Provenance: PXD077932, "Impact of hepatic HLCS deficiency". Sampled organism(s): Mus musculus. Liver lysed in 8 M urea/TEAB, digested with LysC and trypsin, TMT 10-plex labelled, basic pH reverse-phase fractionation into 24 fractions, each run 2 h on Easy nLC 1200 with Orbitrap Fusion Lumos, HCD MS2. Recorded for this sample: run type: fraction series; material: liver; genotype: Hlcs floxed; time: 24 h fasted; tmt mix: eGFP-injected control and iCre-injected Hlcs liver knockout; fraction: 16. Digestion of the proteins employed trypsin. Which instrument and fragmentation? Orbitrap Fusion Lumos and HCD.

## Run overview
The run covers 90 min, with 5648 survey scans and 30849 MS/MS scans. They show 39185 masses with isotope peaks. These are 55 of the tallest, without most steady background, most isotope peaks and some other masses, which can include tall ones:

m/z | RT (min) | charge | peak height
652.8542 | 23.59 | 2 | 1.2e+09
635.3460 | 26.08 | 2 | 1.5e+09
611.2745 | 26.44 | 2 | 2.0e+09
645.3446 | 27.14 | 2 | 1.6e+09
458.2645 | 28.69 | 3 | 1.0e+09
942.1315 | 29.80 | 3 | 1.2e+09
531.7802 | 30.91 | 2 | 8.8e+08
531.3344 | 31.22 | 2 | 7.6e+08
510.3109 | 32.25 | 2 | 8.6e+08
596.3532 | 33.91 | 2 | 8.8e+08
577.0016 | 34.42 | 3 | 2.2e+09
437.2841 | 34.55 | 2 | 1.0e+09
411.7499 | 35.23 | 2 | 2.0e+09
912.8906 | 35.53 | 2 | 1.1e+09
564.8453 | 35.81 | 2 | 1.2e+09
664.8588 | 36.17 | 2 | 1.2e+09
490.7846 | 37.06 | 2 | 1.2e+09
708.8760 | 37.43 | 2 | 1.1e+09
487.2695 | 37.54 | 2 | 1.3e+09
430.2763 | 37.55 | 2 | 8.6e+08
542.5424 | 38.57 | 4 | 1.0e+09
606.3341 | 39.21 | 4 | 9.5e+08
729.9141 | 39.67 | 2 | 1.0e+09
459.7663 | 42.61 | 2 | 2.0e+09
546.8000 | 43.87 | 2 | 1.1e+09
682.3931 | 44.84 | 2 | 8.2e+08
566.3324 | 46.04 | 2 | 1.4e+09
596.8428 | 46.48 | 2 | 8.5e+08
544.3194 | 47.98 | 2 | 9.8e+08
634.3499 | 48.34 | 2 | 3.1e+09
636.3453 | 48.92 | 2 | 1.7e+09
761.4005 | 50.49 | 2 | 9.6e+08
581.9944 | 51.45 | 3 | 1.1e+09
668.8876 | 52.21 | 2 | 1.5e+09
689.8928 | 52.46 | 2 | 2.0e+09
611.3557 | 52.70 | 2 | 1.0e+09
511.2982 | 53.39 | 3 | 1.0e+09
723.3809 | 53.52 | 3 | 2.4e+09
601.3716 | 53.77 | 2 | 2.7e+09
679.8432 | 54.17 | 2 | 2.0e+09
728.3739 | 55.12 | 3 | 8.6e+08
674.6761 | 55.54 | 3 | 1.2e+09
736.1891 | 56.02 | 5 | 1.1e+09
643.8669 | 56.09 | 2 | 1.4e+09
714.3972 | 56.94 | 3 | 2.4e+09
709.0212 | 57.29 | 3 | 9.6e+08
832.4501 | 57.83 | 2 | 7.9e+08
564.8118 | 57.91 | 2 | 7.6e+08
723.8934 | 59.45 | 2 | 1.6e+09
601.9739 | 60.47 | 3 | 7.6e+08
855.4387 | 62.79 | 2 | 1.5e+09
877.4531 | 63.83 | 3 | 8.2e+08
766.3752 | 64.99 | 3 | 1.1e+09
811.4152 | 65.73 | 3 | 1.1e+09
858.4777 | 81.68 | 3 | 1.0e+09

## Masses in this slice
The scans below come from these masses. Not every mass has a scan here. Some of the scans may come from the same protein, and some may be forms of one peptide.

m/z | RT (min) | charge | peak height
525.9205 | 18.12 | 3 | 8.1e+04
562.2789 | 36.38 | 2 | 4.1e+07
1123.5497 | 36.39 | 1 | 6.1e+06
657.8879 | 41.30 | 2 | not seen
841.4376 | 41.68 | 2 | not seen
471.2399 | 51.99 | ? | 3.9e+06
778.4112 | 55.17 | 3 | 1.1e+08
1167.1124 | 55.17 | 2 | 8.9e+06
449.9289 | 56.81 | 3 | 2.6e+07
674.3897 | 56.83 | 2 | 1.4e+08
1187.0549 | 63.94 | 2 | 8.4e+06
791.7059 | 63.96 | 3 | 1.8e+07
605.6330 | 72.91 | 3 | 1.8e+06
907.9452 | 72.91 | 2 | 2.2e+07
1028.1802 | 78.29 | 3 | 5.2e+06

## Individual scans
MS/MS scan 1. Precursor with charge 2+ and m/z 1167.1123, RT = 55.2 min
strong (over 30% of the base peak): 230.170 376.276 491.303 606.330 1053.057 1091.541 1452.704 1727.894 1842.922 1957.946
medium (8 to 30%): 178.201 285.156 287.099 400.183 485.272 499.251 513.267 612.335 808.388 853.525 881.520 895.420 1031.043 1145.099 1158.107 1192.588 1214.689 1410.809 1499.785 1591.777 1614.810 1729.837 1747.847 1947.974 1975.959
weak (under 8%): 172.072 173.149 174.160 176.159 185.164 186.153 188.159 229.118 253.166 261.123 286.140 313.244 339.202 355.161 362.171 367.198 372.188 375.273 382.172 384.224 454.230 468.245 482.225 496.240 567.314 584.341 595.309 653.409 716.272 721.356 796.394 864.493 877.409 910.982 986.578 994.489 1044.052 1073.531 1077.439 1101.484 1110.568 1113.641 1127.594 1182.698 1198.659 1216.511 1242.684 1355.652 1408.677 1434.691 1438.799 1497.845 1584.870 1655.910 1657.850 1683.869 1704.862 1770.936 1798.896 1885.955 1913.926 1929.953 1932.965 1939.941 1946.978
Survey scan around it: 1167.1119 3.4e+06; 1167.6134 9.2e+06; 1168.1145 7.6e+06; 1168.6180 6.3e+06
Proposed peptides:
- IDGNLVIRPYTPVSSDDDK(+229.16) - confident, 99%
Labelled peaks: 172.072: int. GN; 229.118: b2; 230.170: intact tag; 261.123: int. PY; 285.156: int. GNL; 286.140: b3; 287.099: int. DGN; 362.171: int. PYT; 372.188: a4; 376.276: y1; 382.172: b4-H2O; 384.224: int. GNLV; 400.183: b4; 485.272: a5; 491.303: y2; 496.240: b5-NH3; 513.267: b5; 584.341: a6; 595.309: b6-NH3; 606.330: y3; 612.335: b6; 721.356: y4; 796.394: y12-NH3++; 808.388: y5; 853.525: a8; 864.493: b8-NH3; 877.409: y6-H2O; 881.520: b8; 895.420: y6; 910.982: y14++; 994.489: y7; 1044.052: y17-H2O++; 1053.057: y17++; 1073.531: y8-H2O; 1091.541: y8; 1110.568: y18++; 1158.107: precursor-H2O++; 1192.588: y9; 1214.689: a11; 1242.684: b11; 1355.652: y10; 1410.809: a13; 1434.691: y11-H2O; 1438.799: b13; 1452.704: y11; 1591.777: y12-NH3; 1704.862: y13-NH3; 1727.894: b16; 1842.922: b17; 1929.953: a18; 1939.941: b18-H2O; 1957.946: b18

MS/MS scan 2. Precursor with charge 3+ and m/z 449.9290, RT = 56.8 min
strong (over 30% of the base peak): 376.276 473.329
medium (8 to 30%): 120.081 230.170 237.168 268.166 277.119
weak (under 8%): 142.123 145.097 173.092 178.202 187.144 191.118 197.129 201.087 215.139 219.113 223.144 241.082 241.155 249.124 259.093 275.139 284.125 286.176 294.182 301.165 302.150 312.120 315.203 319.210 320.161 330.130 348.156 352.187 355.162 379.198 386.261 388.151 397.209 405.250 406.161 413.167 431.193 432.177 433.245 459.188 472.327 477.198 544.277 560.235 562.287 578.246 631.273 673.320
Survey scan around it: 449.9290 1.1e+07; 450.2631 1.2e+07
Proposed peptides:
- LTAFEEAIPK(+229.16) - confident, 99%
Labelled peaks: 120.081: imm F; 145.097: int. TA-CO; 173.092: int. TA; 187.144: a2; 191.118: int. AF-CO; 197.129: b2-H2O; 201.087: int. EA; 215.139: b2; 219.113: int. AF; 230.170: intact tag; 237.168: y2++; 241.082: int. EE-H2O; 249.124: int. FE-CO; 259.093: int. EE; 268.166: b3-H2O; 277.119: int. FE; 286.176: b3; 302.150: int. TAF-H2O; 312.120: int. EEA-H2O; 320.161: int. TAF; 330.130: int. EEA; 348.156: int. AFE; 376.276: y1; 388.151: int. FEE-H2O; 405.250: a4; 406.161: int. FEE; 433.245: b4; 473.329: y2; 477.198: int. AFEE; 544.277: b5-H2O; 562.287: b5; 673.320: b6-H2O

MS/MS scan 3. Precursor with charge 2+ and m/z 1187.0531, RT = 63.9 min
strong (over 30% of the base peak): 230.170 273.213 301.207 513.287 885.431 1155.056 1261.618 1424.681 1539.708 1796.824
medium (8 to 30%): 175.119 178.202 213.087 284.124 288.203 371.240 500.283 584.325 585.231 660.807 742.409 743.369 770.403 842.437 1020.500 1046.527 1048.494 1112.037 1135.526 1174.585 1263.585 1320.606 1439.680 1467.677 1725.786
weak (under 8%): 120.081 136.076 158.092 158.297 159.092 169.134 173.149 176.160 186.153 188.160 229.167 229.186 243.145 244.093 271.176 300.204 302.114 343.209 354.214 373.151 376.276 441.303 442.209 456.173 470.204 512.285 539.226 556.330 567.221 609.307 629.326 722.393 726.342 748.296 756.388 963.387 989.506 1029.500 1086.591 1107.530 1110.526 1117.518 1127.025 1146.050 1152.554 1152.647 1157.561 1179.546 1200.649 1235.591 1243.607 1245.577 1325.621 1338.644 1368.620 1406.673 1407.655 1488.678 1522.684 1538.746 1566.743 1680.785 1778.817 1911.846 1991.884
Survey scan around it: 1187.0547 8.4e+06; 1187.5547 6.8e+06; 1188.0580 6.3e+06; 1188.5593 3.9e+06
Proposed peptides:
- (+229.16)-APDAWDYSQGFVNEEM(+15.99)IR - confident, 99%
Labelled peaks: 120.081: imm F; 136.076: imm Y; 158.092: y1-NH3; 159.092: imm W; 175.119: y1; 230.170: intact tag; 271.176: y2-NH3; 273.213: a1; 284.124: int. PDA; 288.203: y2; 301.207: b1; 371.240: y3-CH4SO; 373.151: int. DAW; 470.204: int. PDAW; 500.283: y4-CH4SO; 513.287: b3; 556.330: a4; 584.325: b4; 585.231: int. PDAWD; 629.326: y5-CH4SO; 742.409: a5; 743.369: y6-CH4SO; 748.296: int. PDAWDY; 770.403: b5; 842.437: y7-CH4SO; 885.431: b6; 989.506: y8-CH4SO; 1020.500: a7; 1046.527: y9-CH4SO; 1048.494: b7; 1107.530: a8; 1110.526: y9; 1117.518: b8-H2O; 1135.526: b8; 1155.056: precursor-CH4SO++; 1174.585: y10-CH4SO; 1235.591: a9; 1245.577: b9-H2O; 1261.618: y11-CH4SO; 1263.585: b9; 1320.606: b10; 1325.621: y11; 1424.681: y12-CH4SO; 1439.680: a11; 1467.677: b11; 1488.678: y12; 1538.746: a12; 1539.708: y13-CH4SO; 1566.743: b12; 1680.785: b13; 1725.786: y14-CH4SO; 1796.824: y15-CH4SO; 1911.846: y16-CH4SO

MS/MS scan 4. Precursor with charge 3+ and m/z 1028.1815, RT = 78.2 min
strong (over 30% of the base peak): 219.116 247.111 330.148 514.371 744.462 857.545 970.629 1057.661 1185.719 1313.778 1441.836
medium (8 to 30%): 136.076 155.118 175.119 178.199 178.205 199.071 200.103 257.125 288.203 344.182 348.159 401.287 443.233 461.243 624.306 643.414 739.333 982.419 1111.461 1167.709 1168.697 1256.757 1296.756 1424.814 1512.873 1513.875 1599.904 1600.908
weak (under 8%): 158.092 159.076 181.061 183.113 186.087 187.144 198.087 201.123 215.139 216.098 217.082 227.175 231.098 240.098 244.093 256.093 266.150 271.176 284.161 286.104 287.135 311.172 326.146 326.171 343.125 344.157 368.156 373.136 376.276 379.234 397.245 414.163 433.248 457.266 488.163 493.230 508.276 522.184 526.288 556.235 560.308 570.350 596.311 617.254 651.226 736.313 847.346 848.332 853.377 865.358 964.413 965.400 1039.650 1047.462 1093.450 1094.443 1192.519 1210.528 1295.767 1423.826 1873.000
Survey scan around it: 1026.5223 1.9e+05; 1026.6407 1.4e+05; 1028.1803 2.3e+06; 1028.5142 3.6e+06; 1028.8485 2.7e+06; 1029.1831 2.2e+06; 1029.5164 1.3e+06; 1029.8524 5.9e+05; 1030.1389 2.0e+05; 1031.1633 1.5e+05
Proposed peptides:
- M(+15.99)VTLYDNEEVGSESAQGAQSLLTELILR - confident, 99%
Labelled peaks: 136.076: imm Y; 158.092: y1-NH3; 159.076: int. SA; 175.119: y1; 183.113: b2-CH4SO; 186.087: int. QG; 187.144: int. TL-CO; 198.087: int. QS-H2O; 199.071: int. SE-H2O; 200.103: int. AQ; 201.123: int. VT; 215.139: int. TL; 216.098: int. QS; 217.082: int. SE; 219.116: a2; 227.175: int. LL; 231.098: int. TE; 244.093: int. NE; 247.111: b2; 257.125: int. AQG; 271.176: y2-NH3; 284.161: b3-CH4SO; 287.135: int. SAQ; 288.203: y2; 326.171: int. LTE-H2O; 330.148: b3-H2O; 344.157: int. SAQG; 344.182: int. LTE; 348.159: b3; 373.136: int. NEE; 397.245: b4-CH4SO; 401.287: y3; 433.248: a4; 443.233: b4-H2O; 457.266: int. LLTE; 461.243: b4; 488.163: int. DNEE; 493.230: int. TLYD; 514.371: y4; 522.184: int. YDNE; 560.308: b5-CH4SO; 596.311: a5; 624.306: b5; 643.414: y5; 739.333: b6; 744.462: y6; 853.377: b7; 857.545: y7; 964.413: b8-H2O; 965.400: b8-NH3; 970.629: y8; 982.419: b8; 1039.650: y9-H2O; 1047.462: b9-CH4SO; 1057.661: y9; 1093.450: b9-H2O; 1094.443: b9-NH3; 1111.461: b9; 1167.709: y10-H2O; 1168.697: y10-NH3; 1185.719: y10; 1192.519: b10-H2O; 1210.528: b10; 1256.757: y11; 1295.767: y12-H2O; 1296.756: y12-NH3; 1313.778: y12; 1423.826: y13-H2O; 1424.814: y13-NH3; 1441.836: y13; 1512.873: y14; 1513.875: y14 M+1; 1599.904: y15; 1600.908: y15 M+1; 1873.000: y18

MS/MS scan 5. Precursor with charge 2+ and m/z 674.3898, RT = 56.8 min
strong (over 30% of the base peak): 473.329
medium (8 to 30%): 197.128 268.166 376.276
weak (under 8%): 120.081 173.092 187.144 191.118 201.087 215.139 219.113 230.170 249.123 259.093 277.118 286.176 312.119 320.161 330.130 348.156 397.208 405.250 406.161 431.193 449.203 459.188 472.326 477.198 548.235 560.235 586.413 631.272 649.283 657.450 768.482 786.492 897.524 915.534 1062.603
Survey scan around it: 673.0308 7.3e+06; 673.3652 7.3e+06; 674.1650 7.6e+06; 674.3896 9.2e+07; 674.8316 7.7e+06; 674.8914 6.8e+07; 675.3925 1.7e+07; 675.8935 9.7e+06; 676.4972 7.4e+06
The same neutral mass as scan 2, at another charge and at about the same time. Shared peaks include scan 2's b2, b3, y1 and y2.
Proposed peptides:
- LTAFEEAIPK(+229.16) - confident, 99%
Labelled peaks: 120.081: imm F; 173.092: int. TA; 187.144: a2; 191.118: int. AF-CO; 197.128: b2-H2O; 201.087: int. EA; 215.139: b2; 219.113: int. AF; 230.170: intact tag; 249.123: int. FE-CO; 259.093: int. EE; 268.166: b3-H2O; 277.118: int. FE; 286.176: b3; 312.119: int. EEA-H2O; 320.161: int. TAF; 330.130: int. EEA; 348.156: int. AFE; 376.276: y1; 406.161: int. FEE; 449.203: int. TAFE; 473.329: y2; 477.198: int. AFEE; 586.413: y3; 657.450: y4; 768.482: y5-H2O; 786.492: y5; 897.524: y6-H2O; 915.534: y6; 1062.603: y7

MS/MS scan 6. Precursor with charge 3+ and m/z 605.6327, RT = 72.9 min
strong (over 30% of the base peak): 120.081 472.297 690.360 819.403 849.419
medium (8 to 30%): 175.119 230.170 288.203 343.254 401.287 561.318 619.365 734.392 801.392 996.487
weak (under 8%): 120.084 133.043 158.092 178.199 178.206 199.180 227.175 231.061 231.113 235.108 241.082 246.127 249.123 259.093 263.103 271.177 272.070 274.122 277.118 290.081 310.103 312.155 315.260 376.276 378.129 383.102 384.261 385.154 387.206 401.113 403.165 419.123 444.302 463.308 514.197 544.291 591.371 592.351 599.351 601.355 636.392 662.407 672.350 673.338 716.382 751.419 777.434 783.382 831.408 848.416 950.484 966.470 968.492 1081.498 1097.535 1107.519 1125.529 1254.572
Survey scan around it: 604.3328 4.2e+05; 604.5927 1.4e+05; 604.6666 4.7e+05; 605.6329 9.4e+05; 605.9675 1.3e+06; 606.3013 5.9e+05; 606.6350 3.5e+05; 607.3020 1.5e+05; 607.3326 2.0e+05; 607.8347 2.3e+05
Proposed peptides:
- (+229.16)-IEFDDFEEC(+57.02)LLR - confident, 99%
Labelled peaks: 120.081: imm F; 133.043: imm C(cam); 158.092: y1-NH3; 175.119: y1; 199.180: int. LL-CO; 227.175: int. LL; 230.170: intact tag; 231.061: int. DD; 235.108: int. FD-CO; 241.082: int. EE-H2O; 246.127: int. C(+57.02)L-CO; 249.123: int. EF-CO; 259.093: int. EE; 263.103: int. FD; 271.177: y2-NH3; 272.070: int. EC(+57.02)-H2O; 274.122: int. C(+57.02)L; 277.118: int. EF; 288.203: y2; 290.081: int. EC(+57.02); 315.260: a1; 343.254: b1; 378.129: int. FDD; 384.261: y3-NH3; 385.154: int. EC(+57.02)L-H2O; 387.206: int. C(+57.02)LL; 401.113: int. EEC(+57.02)-H2O; 401.287: y3; 403.165: int. EC(+57.02)L; 419.123: int. EEC(+57.02); 444.302: a2; 472.297: b2; 544.291: y4-NH3; 561.318: y4; 591.371: a3; 601.355: b3-H2O; 619.365: b3; 672.350: y5-H2O; 673.338: y5-NH3; 690.360: y5; 716.382: b4-H2O; 734.392: b4; 801.392: y6-H2O; 819.403: y6; 831.408: b5-H2O; 849.419: b5; 966.470: y7; 968.492: a6; 996.487: b6; 1081.498: y8; 1097.535: a7; 1107.519: b7-H2O; 1125.529: b7; 1254.572: b8

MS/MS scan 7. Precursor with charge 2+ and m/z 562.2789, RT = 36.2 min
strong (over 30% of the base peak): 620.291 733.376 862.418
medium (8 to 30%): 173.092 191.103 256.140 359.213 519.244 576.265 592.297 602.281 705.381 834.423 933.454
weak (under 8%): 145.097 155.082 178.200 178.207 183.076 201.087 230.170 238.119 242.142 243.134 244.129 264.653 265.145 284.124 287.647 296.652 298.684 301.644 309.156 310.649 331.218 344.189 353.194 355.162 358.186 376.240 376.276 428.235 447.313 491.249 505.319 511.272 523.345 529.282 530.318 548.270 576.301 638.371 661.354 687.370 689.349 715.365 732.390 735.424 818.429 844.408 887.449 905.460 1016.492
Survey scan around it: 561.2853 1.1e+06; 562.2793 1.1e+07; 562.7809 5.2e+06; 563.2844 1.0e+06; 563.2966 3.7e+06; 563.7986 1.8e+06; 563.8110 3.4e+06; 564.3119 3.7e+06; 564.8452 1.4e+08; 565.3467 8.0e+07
Proposed peptides:
- (+229.16)-EC(+57.02)TIEATA - confident, 99%
Labelled peaks: 173.092: y2-H2O; 183.076: int. EA-H2O; 191.103: y2; 201.087: int. EA; 230.170: intact tag; 243.134: int. IE; 244.129: y3-H2O; 331.218: a1; 359.213: b1; 491.249: a2; 519.244: b2; 592.297: a3; 602.281: b3-H2O; 620.291: b3; 705.381: a4; 715.365: b4-H2O; 733.376: b4; 834.423: a5; 844.408: b5-H2O; 862.418: b5; 905.460: a6; 933.454: b6; 1016.492: b7-H2O

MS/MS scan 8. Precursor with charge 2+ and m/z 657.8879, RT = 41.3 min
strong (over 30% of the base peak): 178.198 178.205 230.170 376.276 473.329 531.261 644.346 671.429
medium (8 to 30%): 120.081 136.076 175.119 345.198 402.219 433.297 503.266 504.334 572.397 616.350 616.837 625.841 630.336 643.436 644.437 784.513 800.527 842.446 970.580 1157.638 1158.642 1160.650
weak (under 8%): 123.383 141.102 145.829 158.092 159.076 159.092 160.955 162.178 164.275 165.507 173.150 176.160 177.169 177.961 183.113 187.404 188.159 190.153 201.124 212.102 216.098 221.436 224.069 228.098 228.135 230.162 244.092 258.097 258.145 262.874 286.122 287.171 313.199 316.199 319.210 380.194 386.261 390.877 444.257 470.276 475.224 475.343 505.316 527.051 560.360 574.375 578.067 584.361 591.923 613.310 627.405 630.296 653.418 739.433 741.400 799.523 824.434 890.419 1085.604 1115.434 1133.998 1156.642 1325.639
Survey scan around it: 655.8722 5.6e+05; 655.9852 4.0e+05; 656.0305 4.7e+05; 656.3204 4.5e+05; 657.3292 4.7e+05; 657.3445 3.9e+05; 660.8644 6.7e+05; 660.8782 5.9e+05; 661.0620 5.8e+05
Proposed peptides:
- (+229.16)-DGEIPTPK(+229.16) - confident, 99%
Labelled peaks: 230.170: intact tag; 345.198: b1; 376.276: y1; 402.219: b2; 473.329: y2; 503.266: a3; 531.261: b3; 574.375: y3; 616.350: a4; 644.346: b4; 653.418: y4-H2O; 671.429: y4; 741.400: b5; 784.513: y5; 824.434: b6-H2O; 842.446: b6; 970.580: y7

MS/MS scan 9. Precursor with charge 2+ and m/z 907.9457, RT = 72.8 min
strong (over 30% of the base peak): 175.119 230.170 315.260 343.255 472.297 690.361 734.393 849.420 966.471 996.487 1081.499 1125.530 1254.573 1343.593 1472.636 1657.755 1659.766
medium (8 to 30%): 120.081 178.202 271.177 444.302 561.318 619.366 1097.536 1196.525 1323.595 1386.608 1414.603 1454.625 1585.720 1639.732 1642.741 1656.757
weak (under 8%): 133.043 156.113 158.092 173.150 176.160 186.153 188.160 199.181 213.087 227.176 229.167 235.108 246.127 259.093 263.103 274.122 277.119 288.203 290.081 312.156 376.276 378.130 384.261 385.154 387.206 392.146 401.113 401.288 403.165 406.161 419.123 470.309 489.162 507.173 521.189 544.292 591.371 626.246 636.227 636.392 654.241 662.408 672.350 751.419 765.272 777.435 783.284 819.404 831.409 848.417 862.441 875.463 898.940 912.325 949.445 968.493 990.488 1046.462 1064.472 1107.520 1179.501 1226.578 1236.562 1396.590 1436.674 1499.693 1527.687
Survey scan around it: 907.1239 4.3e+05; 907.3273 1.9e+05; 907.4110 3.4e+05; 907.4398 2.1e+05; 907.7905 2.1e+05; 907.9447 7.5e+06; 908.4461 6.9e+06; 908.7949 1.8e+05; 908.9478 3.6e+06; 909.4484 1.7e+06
Same neutral mass as scan 6, in a different charge state and at about the same time. Shared peaks include scan 6's y1, y2, y3, y4, y5, y6, y7 and y8.
Proposed peptides:
- (+229.16)-IEFDDFEEC(+57.02)LLR - confident, 99%
Labelled peaks: 120.081: imm F; 133.043: imm C(cam); 158.092: y1-NH3; 175.119: y1; 199.181: int. LL-CO; 227.176: int. LL; 230.170: intact tag; 235.108: int. FD-CO; 246.127: int. C(+57.02)L-CO; 259.093: int. EE; 263.103: int. FD; 271.177: y2-NH3; 274.122: int. C(+57.02)L; 277.119: int. EF; 288.203: y2; 290.081: int. EC(+57.02); 315.260: a1; 343.255: b1; 378.130: int. FDD; 384.261: y3-NH3; 385.154: int. EC(+57.02)L-H2O; 387.206: int. C(+57.02)LL; 392.146: int. EFD; 401.113: int. EEC(+57.02)-H2O; 401.288: y3; 403.165: int. EC(+57.02)L; 406.161: int. FEE; 419.123: int. EEC(+57.02); 444.302: a2; 472.297: b2; 507.173: int. EFDD; 521.189: int. DFEE; 544.292: y4-NH3; 561.318: y4; 591.371: a3; 619.366: b3; 672.350: y5-H2O; 690.361: y5; 734.393: b4; 819.404: y6; 831.409: b5-H2O; 849.420: b5; 898.940: precursor-H2O++; 949.445: y7-NH3; 966.471: y7; 968.493: a6; 996.487: b6; 1064.472: y8-NH3; 1081.499: y8; 1097.536: a7; 1107.520: b7-H2O; 1125.530: b7; 1179.501: y9-NH3; 1196.525: y9; 1226.578: a8; 1236.562: b8-H2O; 1254.573: b8; 1343.593: y10; 1386.608: a9; 1396.590: b9-H2O; 1414.603: b9; 1454.625: y11-H2O; 1472.636: y11; 1499.693: a10; 1527.687: b10

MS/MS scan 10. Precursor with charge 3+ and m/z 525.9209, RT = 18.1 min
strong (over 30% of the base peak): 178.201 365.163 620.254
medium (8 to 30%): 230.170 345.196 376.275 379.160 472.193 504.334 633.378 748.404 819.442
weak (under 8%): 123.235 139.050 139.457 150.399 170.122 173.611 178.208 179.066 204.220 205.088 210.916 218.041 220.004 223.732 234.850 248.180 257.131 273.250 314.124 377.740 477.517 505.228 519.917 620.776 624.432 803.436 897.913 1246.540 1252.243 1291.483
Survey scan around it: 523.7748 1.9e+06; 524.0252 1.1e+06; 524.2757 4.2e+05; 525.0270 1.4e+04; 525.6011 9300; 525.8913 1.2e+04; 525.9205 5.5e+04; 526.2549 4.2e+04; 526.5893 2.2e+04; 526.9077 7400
Proposed peptides:
- (+229.16)-DC(+57.02)DHADEQK(+229.16) - confident, 99%
Labelled peaks: 230.170: intact tag; 345.196: b1; 376.275: y1; 379.160: b4++; 472.193: b6++; 504.334: y2; 505.228: b2; 519.917: precursor-H2O+++; 620.254: b3; 633.378: y3; 748.404: y4; 819.442: y5

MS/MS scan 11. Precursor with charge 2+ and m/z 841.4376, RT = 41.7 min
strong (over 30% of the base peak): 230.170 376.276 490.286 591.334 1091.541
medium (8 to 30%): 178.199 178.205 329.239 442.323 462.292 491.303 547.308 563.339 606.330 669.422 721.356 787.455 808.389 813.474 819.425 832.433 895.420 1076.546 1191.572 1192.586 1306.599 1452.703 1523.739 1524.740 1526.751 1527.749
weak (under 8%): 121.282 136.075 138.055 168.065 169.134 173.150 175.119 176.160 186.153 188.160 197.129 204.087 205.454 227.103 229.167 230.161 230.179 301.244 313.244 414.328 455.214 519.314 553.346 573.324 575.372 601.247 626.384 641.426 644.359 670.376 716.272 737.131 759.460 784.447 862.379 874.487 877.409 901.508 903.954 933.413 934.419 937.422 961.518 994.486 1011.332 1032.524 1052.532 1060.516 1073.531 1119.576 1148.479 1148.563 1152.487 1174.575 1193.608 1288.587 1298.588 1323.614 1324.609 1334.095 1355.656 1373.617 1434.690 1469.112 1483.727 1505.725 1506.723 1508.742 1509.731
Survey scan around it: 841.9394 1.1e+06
Relative to scan 1, this peptide measures about 651.35 Da lighter. Recurring here: that scan's y3, y4, y5, y6, y7, y8, y9 and y10. Moved by the same mass: scan 1's b11 to 591.334 (b3 here), b13 to 787.455 (b5 here), b16 to 1076.546 (b8 here), b17 to 1191.572 (b9 here), b18 to 1306.599 (b10 here).
Proposed peptides:
- (+229.16)-PYTPVSSDDDK(+229.16) - confident, 99%
Labelled peaks: 136.075: imm Y; 169.134: int. PV-CO; 197.129: int. PV; 230.170: intact tag; 376.276: y1; 462.292: a2; 490.286: b2; 491.303: y2; 563.339: a3; 573.324: b3-H2O; 591.334: b3; 601.247: int. PVSSDD; 606.330: y3; 670.376: b4-H2O; 721.356: y4; 759.460: a5; 787.455: b5; 808.389: y5; 832.433: precursor-H2O++; 874.487: b6; 877.409: y6-H2O; 895.420: y6; 961.518: b7; 994.486: y7; 1073.531: y8-H2O; 1076.546: b8; 1091.541: y8; 1174.575: y9-H2O; 1191.572: b9; 1192.586: y9; 1288.587: b10-H2O; 1306.599: b10; 1355.656: y10

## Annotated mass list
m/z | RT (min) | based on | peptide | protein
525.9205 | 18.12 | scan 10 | (+229.16)-DC(+57.02)DHADEQK(+229.16) | Cnbp
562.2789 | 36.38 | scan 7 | (+229.16)-EC(+57.02)TIEATA | Cnbp
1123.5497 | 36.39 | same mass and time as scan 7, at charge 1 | (+229.16)-EC(+57.02)TIEATA | Cnbp
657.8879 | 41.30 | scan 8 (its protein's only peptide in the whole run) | (+229.16)-DGEIPTPK(+229.16) | Itpr2 (rests on one peptide)
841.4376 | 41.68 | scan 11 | (+229.16)-PYTPVSSDDDK(+229.16) | Cyb5r3
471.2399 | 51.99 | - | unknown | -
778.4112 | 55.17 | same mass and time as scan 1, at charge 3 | IDGNLVIRPYTPVSSDDDK(+229.16) | Cyb5r3
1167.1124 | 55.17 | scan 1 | IDGNLVIRPYTPVSSDDDK(+229.16) | Cyb5r3
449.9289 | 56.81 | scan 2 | LTAFEEAIPK(+229.16) | Dnpep
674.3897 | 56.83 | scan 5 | LTAFEEAIPK(+229.16) | Dnpep
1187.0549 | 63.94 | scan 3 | (+229.16)-APDAWDYSQGFVNEEM(+15.99)IR | Cyb5r3
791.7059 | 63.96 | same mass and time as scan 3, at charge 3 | (+229.16)-APDAWDYSQGFVNEEM(+15.99)IR | Cyb5r3
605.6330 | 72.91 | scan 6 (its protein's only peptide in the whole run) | (+229.16)-IEFDDFEEC(+57.02)LLR | Ndufs5 (rests on one peptide)
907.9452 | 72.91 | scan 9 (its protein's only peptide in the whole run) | (+229.16)-IEFDDFEEC(+57.02)LLR | Ndufs5 (rests on one peptide)
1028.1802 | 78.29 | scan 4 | M(+15.99)VTLYDNEEVGSESAQGAQSLLTELILR | Dnpep

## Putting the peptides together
- Scans 1, 3 and 11: 3 peptides of NADH-cytochrome b5 reductase 3 (Cyb5r3, Q9DCN2). These scans cover residues 85-103 and 242-259 of its 301 residues.
- Scans 2, 4 and 5: 2 peptides of Aspartyl aminopeptidase (Dnpep, Q9Z2W0). These scans cover residues 292-319 and 328-337 of its 473 residues.
- Scans 7 and 10: 2 peptides of CCHC-type zinc finger nucleic acid binding protein (Cnbp, P53996). These scans cover residues 111-119 and 171-178 of its 178 residues.